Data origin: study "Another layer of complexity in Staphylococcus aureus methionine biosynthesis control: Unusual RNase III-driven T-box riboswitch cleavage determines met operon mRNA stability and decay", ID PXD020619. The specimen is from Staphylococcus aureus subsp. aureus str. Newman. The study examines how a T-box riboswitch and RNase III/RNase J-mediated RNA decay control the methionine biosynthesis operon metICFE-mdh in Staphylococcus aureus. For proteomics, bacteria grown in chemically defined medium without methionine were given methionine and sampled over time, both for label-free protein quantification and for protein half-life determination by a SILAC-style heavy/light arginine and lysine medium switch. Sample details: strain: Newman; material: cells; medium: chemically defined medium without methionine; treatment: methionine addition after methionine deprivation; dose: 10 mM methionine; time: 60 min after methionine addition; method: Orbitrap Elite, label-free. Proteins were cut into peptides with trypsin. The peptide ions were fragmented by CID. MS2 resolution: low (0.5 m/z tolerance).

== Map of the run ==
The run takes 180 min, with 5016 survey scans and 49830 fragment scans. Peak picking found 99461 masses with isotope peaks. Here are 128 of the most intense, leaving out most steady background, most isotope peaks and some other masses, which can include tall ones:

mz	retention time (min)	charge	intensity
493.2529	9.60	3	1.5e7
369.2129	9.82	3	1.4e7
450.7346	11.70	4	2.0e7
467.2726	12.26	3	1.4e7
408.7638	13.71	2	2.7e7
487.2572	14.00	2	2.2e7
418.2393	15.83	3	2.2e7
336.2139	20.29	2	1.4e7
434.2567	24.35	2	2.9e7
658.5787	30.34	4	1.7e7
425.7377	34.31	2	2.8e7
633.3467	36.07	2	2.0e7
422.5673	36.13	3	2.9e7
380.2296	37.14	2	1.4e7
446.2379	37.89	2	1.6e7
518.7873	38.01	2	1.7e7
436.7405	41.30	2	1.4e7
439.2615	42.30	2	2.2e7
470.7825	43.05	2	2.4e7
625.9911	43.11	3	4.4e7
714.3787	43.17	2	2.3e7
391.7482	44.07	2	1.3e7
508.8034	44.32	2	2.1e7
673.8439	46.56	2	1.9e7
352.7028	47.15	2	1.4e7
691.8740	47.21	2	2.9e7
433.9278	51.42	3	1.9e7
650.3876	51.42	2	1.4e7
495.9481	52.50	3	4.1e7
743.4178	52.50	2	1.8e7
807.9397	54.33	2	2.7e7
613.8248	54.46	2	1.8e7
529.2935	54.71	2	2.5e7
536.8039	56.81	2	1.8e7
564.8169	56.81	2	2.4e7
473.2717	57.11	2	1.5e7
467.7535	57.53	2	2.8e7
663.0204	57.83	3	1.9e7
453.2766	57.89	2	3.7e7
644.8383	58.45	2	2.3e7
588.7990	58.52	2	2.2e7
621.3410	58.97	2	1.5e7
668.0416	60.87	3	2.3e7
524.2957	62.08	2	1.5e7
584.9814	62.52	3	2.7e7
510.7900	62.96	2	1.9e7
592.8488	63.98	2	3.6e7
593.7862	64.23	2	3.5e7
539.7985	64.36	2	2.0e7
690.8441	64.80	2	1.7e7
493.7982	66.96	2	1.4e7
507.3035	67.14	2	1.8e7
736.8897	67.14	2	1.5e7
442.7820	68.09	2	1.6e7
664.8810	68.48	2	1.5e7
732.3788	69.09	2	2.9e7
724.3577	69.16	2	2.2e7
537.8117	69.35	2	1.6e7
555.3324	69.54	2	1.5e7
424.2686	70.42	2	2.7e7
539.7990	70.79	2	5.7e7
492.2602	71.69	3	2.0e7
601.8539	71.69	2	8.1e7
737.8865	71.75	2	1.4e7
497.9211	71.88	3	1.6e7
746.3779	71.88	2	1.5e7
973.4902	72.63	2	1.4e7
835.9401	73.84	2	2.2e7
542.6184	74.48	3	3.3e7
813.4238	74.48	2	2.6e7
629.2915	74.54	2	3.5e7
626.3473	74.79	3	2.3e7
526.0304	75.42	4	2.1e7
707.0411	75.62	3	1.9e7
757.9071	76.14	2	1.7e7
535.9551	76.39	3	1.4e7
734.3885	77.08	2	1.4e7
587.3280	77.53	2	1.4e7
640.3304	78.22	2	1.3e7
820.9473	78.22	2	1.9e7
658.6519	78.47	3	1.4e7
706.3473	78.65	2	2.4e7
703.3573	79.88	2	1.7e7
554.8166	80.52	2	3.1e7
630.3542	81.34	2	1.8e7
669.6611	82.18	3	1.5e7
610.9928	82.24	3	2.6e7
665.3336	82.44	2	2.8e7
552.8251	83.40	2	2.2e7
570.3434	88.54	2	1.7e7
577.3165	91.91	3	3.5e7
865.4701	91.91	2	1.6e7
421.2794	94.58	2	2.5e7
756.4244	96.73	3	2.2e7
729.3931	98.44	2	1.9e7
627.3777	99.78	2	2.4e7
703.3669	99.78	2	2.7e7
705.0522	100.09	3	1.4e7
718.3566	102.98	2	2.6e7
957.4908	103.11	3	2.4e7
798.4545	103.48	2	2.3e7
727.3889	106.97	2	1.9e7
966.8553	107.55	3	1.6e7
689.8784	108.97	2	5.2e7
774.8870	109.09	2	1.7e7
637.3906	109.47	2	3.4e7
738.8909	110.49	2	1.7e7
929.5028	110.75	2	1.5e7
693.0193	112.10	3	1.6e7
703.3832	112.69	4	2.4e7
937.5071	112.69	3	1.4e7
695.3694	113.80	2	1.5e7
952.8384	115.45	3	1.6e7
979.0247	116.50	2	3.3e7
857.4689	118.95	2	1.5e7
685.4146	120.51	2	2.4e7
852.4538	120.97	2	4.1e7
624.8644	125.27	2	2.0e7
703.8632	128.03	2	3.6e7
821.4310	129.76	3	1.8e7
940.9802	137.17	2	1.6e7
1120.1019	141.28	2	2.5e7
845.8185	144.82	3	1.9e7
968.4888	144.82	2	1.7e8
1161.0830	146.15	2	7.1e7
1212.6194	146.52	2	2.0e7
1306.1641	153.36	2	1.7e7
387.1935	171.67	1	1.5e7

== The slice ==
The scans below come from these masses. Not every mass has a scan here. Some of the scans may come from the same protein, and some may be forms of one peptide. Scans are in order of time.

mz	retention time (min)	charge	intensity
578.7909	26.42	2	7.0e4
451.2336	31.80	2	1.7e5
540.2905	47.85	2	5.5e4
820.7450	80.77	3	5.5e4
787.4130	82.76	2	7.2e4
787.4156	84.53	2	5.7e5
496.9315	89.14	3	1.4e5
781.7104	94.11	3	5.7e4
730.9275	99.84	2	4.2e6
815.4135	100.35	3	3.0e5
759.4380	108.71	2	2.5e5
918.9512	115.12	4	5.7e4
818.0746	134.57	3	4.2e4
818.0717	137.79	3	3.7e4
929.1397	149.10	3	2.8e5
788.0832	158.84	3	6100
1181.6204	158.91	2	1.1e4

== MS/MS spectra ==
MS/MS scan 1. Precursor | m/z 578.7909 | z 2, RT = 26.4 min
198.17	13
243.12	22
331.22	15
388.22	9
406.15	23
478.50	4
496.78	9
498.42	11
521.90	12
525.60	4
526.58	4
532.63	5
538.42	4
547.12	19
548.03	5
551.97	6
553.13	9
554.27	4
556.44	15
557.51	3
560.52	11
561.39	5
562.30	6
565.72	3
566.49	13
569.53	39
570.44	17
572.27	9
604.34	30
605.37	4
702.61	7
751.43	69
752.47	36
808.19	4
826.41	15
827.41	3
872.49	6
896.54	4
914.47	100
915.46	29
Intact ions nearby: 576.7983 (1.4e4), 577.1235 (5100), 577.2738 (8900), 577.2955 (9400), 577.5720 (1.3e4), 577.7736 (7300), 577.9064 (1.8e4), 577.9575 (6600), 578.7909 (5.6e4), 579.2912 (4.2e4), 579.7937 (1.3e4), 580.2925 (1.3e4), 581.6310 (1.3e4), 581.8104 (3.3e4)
Leading candidate: [Carbamidomethyl]-GKYFGTDGVR [moderate, 80%]; or GK[Carbamidomethyl]YFGTDGVR [very low, 5%]; or something else [very low, 15%]
Protein: Phosphoglucosamine mutase (glmM, A6QJ02)
Fragment matches, taking the likeliest candidate: 243.12 b2; 331.22 y3; 388.22 b3-H2O; 406.15 b3; 521.90 y9++; 569.53 precursor-H2O++; 604.34 y6; 605.37 y6 iso1; 751.43 y7; 752.47 y7 iso1; 826.41 b7; 827.41 b7 iso1; 896.54 y8-H2O; 914.47 y8; 915.46 y8 iso1

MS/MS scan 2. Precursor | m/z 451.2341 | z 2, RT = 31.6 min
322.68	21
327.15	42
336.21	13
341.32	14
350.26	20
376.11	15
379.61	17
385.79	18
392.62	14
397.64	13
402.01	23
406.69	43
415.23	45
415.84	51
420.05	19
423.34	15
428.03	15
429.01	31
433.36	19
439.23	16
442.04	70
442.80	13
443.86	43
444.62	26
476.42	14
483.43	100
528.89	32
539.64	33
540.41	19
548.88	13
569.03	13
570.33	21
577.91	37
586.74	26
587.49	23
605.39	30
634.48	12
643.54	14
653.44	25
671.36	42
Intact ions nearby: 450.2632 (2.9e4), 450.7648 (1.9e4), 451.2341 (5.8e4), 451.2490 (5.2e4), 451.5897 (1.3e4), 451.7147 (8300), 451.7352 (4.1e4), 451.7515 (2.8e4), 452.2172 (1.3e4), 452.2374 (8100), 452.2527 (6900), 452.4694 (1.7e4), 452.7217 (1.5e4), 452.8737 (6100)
Leading candidate: none found

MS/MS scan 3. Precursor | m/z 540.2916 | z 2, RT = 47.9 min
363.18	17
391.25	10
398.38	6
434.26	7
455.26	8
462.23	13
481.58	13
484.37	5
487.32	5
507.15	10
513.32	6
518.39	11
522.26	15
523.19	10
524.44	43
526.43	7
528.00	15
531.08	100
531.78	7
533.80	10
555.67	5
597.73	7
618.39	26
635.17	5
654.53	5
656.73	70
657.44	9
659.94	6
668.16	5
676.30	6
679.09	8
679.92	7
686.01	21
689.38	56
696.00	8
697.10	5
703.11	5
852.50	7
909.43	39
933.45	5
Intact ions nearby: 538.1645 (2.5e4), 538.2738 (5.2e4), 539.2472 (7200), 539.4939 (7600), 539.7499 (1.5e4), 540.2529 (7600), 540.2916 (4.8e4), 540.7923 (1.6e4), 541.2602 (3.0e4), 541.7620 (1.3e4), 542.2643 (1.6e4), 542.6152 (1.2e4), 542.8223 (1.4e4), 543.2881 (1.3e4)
Leading candidate: GLGYASAEALK [very high, 99%]
Protein: Oxidoreductase (NWMN_2478, A0A0H3KAP0)
Fragment matches: 363.18 a4; 391.25 b4; 434.26 a5; 455.26 y9++; 462.23 b5; 513.32 y5-H2O; 531.08 precursor-H2O++; 618.39 y6; 689.38 y7; 852.50 y8; 909.43 y9; 933.45 b10

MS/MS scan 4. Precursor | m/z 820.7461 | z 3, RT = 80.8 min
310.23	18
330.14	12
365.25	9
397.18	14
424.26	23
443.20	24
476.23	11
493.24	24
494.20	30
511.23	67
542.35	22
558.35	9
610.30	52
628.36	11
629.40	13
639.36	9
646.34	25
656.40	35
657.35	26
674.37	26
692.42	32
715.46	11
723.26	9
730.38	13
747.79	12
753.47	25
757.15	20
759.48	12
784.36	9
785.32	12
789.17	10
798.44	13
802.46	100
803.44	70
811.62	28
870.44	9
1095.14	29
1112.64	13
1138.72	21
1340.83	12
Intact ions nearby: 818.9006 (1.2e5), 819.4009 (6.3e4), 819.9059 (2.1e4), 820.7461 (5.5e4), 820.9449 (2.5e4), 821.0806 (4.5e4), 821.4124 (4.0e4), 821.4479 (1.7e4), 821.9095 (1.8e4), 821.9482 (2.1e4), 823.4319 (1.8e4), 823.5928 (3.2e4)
Leading candidate: IASPSSITHFNSLM[Oxidation]NEIQNNVK [high, 90%]
Protein: Cell envelope-related transcriptional attenuator (NWMN_2211, A0A0H3KIE3)
Fragment matches: 610.30 y10++; 628.36 a7; 656.40 b7; 715.46 y6; 730.38 y19+++; 759.48 y20+++; 784.36 y13++; 1095.14 y19++; 1138.72 y20++

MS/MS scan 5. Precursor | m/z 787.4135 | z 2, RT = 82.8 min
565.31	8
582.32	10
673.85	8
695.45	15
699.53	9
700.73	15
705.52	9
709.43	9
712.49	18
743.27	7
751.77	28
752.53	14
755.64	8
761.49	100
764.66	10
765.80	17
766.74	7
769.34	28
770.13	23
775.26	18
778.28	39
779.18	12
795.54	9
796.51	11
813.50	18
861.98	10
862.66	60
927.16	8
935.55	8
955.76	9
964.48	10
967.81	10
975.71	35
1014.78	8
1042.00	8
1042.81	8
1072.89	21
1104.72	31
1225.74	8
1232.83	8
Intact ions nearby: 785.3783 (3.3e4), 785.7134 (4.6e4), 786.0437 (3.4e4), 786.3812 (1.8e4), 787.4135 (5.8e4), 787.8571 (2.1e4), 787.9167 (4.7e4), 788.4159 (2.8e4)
Leading candidate: GVANQELTPE[Carbamidomethyl]LAFK [low, 60%]; or GVANQELTPELAFK[Carbamidomethyl] [very low, 10%]; or something else [very low, 30%]
Protein: Phosphoglucosamine mutase (glmM, A6QJ02), if the peptide is right
Fragment matches, taking the likeliest candidate: 582.32 b6-NH3; 695.45 b7-NH3; 709.43 y12++; 712.49 b7; 761.49 y6; 778.28 precursor-H2O++; 795.54 b8-H2O; 796.51 b8-NH3; 813.50 b8; 862.66 y7; 975.71 y8; 1104.72 y9; 1232.83 y10

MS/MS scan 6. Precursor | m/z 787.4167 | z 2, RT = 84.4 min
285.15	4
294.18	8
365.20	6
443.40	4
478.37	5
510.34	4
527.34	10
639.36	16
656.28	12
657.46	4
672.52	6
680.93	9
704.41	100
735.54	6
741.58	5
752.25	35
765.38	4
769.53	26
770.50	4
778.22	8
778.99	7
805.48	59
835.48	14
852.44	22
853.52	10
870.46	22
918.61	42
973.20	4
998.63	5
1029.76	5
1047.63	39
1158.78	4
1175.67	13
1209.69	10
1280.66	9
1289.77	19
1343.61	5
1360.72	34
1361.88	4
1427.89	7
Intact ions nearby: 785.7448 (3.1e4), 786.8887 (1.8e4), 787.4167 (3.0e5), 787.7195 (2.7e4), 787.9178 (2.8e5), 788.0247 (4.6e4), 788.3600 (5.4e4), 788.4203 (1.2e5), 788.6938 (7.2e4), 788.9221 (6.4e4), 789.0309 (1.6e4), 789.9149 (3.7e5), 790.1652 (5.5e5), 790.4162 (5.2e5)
Leading candidate: [Carbamidomethyl]-GVANQELTPELAFK [low, 45%]; or something else [low, 55%]
Protein: Phosphoglucosamine mutase (glmM, A6QJ02), if the peptide is right
Fragment matches: 285.15 b3; 294.18 y2; 365.20 y3; 478.37 y4; 510.34 b5-NH3; 527.34 b5; 639.36 b6-NH3; 656.28 b6; 657.46 b6 iso1; 680.93 y12++; 704.41 y6; 769.53 b7; 770.50 b7 iso1; 778.22 precursor-H2O++; 805.48 y7; 852.44 b8-H2O; 853.52 b8-H2O iso1; 870.46 b8; 918.61 y8; 1047.63 y9; 1158.78 y10-NH3; 1175.67 y10; 1209.69 b11; 1280.66 b12; 1289.77 y11; 1343.61 y12-NH3; 1360.72 y12; 1361.88 y12 iso1; 1427.89 b13

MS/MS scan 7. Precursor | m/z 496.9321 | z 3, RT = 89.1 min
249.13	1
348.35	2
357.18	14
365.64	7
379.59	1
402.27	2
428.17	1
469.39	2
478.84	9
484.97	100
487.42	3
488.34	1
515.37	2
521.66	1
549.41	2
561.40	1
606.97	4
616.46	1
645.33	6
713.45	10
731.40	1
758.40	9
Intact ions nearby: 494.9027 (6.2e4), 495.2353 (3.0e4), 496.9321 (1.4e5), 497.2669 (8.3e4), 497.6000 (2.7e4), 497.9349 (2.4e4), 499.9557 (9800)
Leading candidate: EFDDRIPTLNLR [very high, 99%]
Protein: dUTPase (NWMN_0284, A0A0H3K6Q8)
Fragment matches: 357.18 y6++; 478.84 b8-H2O++; 515.37 y4; 606.97 y10++; 645.33 b5-H2O; 713.45 y6; 758.40 b6-H2O

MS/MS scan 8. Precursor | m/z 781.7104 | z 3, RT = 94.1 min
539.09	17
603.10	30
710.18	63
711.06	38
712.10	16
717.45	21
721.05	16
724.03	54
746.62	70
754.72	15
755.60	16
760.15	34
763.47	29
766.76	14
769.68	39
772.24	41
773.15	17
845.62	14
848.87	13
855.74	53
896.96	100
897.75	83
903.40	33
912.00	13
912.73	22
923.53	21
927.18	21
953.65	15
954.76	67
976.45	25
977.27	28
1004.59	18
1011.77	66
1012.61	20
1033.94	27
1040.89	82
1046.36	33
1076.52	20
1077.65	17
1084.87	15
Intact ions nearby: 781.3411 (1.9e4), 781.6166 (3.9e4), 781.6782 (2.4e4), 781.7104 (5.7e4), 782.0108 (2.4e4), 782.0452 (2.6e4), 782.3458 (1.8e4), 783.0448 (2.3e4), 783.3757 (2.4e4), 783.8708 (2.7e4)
Leading candidate: DM[Oxidation]GAELGVMISASHNPVADNGIK isolated at M+1 [high, 85%]; or something else [very low, 15%]
Protein: Phosphoglucosamine mutase (glmM, A6QJ02)
Fragment matches: 855.74 y17++; 912.00 y18++; 976.45 y19++; 1004.59 b20-H2O++; 1011.77 y20++; 1040.89 y21++

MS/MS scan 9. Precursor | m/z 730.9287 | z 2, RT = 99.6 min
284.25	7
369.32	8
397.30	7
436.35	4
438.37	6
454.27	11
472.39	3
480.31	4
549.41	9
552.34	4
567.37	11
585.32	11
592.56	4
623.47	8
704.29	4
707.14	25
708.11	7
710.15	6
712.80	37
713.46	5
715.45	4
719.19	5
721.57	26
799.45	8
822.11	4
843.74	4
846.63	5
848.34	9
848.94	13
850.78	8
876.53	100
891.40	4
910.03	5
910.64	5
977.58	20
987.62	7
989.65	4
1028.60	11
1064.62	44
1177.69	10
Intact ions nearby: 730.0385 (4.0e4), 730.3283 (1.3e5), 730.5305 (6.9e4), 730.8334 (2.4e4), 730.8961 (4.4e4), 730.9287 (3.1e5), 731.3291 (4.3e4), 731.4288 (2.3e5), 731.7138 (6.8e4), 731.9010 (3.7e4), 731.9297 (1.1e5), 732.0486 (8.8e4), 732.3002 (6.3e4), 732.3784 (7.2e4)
Leading candidate: LGIISTPGVAYLTR [high, 90%]
Protein: Phosphoglucosamine mutase (glmM, A6QJ02)
Fragment matches: 284.25 b3; 369.32 a4; 397.30 b4; 480.31 y9-H2O++; 552.34 y4; 567.37 b6-H2O; 585.32 b6; 623.47 y5; 876.53 y8; 977.58 y9; 1064.62 y10; 1177.69 y11

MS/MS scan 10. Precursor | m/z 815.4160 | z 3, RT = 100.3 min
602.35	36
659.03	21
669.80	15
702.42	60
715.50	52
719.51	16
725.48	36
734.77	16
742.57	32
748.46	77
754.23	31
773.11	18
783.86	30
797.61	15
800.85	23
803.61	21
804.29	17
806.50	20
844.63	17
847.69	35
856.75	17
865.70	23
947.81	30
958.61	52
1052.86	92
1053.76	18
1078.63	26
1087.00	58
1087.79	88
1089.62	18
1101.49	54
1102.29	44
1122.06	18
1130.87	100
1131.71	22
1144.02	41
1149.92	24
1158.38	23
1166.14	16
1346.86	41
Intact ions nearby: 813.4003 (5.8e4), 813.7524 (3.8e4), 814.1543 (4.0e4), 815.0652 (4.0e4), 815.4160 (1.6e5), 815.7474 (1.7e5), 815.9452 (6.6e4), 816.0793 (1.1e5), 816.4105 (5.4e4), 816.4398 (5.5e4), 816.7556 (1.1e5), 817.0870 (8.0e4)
Against scan 4, the neutral mass is about 15.99 Da lighter. Recurring here: scan 4's y6. Shifted by that mass, divided by the ion's charge: that scan's y19++ to 1087.00, y19+++ to 725.48, y20++ to 1130.87, y20+++ to 754.23.
Leading candidate: IASPSSITHFNSLMNEIQNNVK [high, 90%]
Protein: Cell envelope-related transcriptional attenuator (NWMN_2211, A0A0H3KIE3)
Fragment matches: 602.35 y5; 702.42 y12++; 715.50 y6; 725.48 y19+++; 754.23 y20+++; 800.85 b15++; 844.63 y7 or y14++; 856.75 b16-H2O++; 865.70 b16++; 958.61 y8; 1087.00 y19++; 1089.62 y9; 1130.87 y20++; 1149.92 b21++; 1166.14 y21++

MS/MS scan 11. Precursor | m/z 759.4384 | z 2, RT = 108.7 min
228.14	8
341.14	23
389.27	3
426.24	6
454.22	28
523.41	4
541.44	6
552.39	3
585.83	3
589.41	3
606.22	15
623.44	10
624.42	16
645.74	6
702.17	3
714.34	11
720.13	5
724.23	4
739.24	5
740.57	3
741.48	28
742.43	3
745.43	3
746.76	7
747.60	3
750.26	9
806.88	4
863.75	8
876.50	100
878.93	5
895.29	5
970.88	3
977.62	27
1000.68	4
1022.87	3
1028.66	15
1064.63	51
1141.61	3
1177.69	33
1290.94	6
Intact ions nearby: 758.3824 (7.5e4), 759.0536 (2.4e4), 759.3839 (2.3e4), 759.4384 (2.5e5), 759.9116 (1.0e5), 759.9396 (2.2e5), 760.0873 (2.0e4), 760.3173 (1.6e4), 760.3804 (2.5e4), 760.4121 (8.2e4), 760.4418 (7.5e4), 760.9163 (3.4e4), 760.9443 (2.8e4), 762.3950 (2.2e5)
Relative to scan 9, this peptide measures about 57.02 Da heavier. Recurring here: scan 9's y4, y5, y8, y9, y10 and y11. Shifted by that mass: scan 9's b3 to 341.14, b4 to 454.22.
Leading candidate: [Carbamidomethyl]-LGIISTPGVAYLTR [moderate, 70%]; or something else [very low, 30%]
Protein: Phosphoglucosamine mutase (glmM, A6QJ02), if the peptide is right
Fragment matches: 228.14 b2; 341.14 b3; 389.27 y3; 426.24 a4; 454.22 b4; 523.41 b5-H2O; 541.44 b5; 552.39 y4; 589.41 y11++; 606.22 y5-NH3; 623.44 y5; 624.42 b6-H2O; 750.26 precursor-H2O++; 876.50 y8; 977.62 y9; 1064.63 y10; 1177.69 y11; 1290.94 y12

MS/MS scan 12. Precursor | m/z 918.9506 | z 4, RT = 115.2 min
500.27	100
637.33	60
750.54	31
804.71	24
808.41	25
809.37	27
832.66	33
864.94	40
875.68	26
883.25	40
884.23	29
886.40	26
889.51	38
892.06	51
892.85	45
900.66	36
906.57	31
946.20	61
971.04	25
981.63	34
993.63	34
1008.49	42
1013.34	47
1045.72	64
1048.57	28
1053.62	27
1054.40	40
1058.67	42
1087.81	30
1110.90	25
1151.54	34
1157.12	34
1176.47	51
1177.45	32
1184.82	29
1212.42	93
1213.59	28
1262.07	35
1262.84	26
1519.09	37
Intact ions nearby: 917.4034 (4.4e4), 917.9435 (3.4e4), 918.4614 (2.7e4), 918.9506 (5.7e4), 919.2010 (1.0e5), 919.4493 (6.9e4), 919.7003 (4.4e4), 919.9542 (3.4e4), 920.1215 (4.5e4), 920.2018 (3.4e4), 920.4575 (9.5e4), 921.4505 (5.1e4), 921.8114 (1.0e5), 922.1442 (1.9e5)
Leading candidate: LSALEHLDNQQLHDYLAQFDAVSAENIHPNNR [high, 90%]
Protein: tRNA dimethylallyltransferase (miaA, A6QGK1)
Fragment matches: 500.27 y4; 637.33 y5; 750.54 y6; 889.51 b15++; 892.06 y16++; 946.20 b16++; 981.63 b17++; 993.63 y8 or b9; 1008.49 y26+++; 1045.72 b18++; 1058.67 b28+++; 1087.81 y19++; 1151.54 y10; 1176.47 b20++; 1212.42 b21++; 1262.07 b22++; 1519.09 b27++

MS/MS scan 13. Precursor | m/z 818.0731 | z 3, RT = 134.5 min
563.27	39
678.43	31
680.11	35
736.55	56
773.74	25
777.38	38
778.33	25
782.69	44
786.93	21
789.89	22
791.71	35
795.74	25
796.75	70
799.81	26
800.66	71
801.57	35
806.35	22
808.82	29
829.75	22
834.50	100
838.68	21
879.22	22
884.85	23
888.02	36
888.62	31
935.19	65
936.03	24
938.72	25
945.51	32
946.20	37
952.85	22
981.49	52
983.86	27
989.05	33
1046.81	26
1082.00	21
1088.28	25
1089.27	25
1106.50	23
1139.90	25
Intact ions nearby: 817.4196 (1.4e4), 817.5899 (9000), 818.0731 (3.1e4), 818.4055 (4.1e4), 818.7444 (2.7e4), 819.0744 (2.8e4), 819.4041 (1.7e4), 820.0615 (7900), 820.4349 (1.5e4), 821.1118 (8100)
Leading candidate: KVSLNDGDPFTIALFGVDSDADR [very high, 99%]
Protein: Cell envelope-related transcriptional attenuator (NWMN_2211, A0A0H3KIE3)
Fragment matches: 563.27 y5; 678.43 y6; 680.11 b13++; 736.55 b14++; 777.38 y7; 778.33 y7 iso1; 834.50 y8; 838.68 b16++; 879.22 b17-H2O++; 888.02 b17++; 945.51 b18++; 981.49 y9; 989.05 b19++; 1046.81 b20++; 1082.00 b21++; 1139.90 b22++

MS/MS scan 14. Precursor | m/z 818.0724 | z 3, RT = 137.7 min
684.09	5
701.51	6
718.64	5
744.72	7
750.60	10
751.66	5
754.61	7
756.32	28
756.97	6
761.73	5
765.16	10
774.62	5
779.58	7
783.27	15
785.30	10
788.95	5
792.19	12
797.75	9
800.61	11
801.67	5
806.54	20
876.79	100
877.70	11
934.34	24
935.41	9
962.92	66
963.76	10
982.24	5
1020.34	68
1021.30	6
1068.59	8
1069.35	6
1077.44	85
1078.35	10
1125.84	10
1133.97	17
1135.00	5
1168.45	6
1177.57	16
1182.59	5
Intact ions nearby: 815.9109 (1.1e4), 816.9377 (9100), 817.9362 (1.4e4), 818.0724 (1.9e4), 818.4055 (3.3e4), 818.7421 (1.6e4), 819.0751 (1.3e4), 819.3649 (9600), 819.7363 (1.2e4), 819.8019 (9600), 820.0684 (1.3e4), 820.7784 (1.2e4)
Leading candidate: VSLNDGDPFTIALFGVDSDADRK [high, 90%]
Protein: Cell envelope-related transcriptional attenuator (NWMN_2211, A0A0H3KIE3)
Fragment matches: 754.61 y14++; 756.32 y21+++; 774.62 b15++; 785.30 y22+++; 806.54 y7; 876.79 y16++; 934.34 y17++; 962.92 y18++; 1020.34 y19++; 1077.44 y20++; 1133.97 y21++

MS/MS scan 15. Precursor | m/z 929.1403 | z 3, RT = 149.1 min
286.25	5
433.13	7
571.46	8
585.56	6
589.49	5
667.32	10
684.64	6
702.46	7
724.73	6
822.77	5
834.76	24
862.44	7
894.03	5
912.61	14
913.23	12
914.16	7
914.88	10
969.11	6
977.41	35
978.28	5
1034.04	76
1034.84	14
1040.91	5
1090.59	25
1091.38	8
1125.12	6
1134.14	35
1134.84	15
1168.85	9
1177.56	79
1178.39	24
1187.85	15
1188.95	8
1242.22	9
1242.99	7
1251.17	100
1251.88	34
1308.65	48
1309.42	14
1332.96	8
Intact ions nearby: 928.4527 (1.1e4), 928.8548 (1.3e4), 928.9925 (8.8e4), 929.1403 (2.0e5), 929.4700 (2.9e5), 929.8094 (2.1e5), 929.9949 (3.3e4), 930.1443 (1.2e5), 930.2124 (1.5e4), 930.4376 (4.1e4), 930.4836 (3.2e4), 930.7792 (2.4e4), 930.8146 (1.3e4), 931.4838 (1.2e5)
Leading candidate: not identified

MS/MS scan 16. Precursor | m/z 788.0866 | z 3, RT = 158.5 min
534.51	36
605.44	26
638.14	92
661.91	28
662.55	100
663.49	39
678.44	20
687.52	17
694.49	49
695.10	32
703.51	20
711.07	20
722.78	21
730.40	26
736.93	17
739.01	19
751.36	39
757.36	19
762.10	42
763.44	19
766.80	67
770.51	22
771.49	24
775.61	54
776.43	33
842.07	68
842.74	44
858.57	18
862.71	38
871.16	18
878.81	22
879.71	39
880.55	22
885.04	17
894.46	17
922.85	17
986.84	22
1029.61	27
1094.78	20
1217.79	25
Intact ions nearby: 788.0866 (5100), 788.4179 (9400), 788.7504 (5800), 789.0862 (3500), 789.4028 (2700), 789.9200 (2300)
Leading candidate: VSGEM[Oxidation]LESALIAGLISIGAEVMR [high, 90%]
Protein: Phosphoglucosamine mutase (glmM, A6QJ02)
Fragment matches: 534.51 y4; 605.44 y5; 638.14 b13++; 662.55 y6; 663.49 y6 iso1; 694.49 b14++; 751.36 b15++; 775.61 y7; 776.43 y7 iso1; 842.07 b17-H2O++; 862.71 y8; 879.71 b18++; 986.84 y19-H2O++; 1094.78 b22++; 1217.79 b12

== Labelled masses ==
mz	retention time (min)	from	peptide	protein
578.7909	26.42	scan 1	[Carbamidomethyl]-GKYFGTDGVR (site uncertain)	glmM
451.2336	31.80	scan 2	not assigned	-
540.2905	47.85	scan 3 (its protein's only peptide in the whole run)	GLGYASAEALK	Oxidoreductase (A0A0H3KAP0) (rests on one peptide)
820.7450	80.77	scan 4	IASPSSITHFNSLM[Oxidation]NEIQNNVK	Cell envelope-related transcriptional attenuator (A0A0H3KIE3)
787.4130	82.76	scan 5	GVANQELTPE[Carbamidomethyl]LAFK (uncertain)	glmM, if the peptide is right
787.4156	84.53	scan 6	[Carbamidomethyl]-GVANQELTPELAFK (only a guess)	glmM, if the peptide is right
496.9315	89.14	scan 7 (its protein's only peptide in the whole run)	EFDDRIPTLNLR	dUTPase (A0A0H3K6Q8) (rests on one peptide)
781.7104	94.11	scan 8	DM[Oxidation]GAELGVMISASHNPVADNGIK isolated at M+1	glmM
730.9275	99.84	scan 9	LGIISTPGVAYLTR	glmM
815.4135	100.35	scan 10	IASPSSITHFNSLMNEIQNNVK	Cell envelope-related transcriptional attenuator (A0A0H3KIE3)
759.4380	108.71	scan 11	[Carbamidomethyl]-LGIISTPGVAYLTR (uncertain)	glmM, if the peptide is right
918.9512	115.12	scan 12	LSALEHLDNQQLHDYLAQFDAVSAENIHPNNR	miaA
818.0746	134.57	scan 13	KVSLNDGDPFTIALFGVDSDADR	Cell envelope-related transcriptional attenuator (A0A0H3KIE3)
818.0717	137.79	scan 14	VSLNDGDPFTIALFGVDSDADRK	Cell envelope-related transcriptional attenuator (A0A0H3KIE3)
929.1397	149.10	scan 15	not assigned	-
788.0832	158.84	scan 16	VSGEM[Oxidation]LESALIAGLISIGAEVMR	glmM
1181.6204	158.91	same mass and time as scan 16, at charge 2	VSGEM[Oxidation]LESALIAGLISIGAEVMR	glmM

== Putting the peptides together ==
- Scans 1, 8, 9 and 16: 4 peptides of Phosphoglucosamine mutase (glmM, A6QJ02). These scans cover residues 2-11 and 53-112 of its 451 residues. Scans 5, 6 and 11 may belong here too.
- Scans 4, 10, 13 and 14: 3 peptides of Cell envelope-related transcriptional attenuator (NWMN_2211, A0A0H3KIE3). These scans cover residues 60-83 and 234-255 of its 315 residues.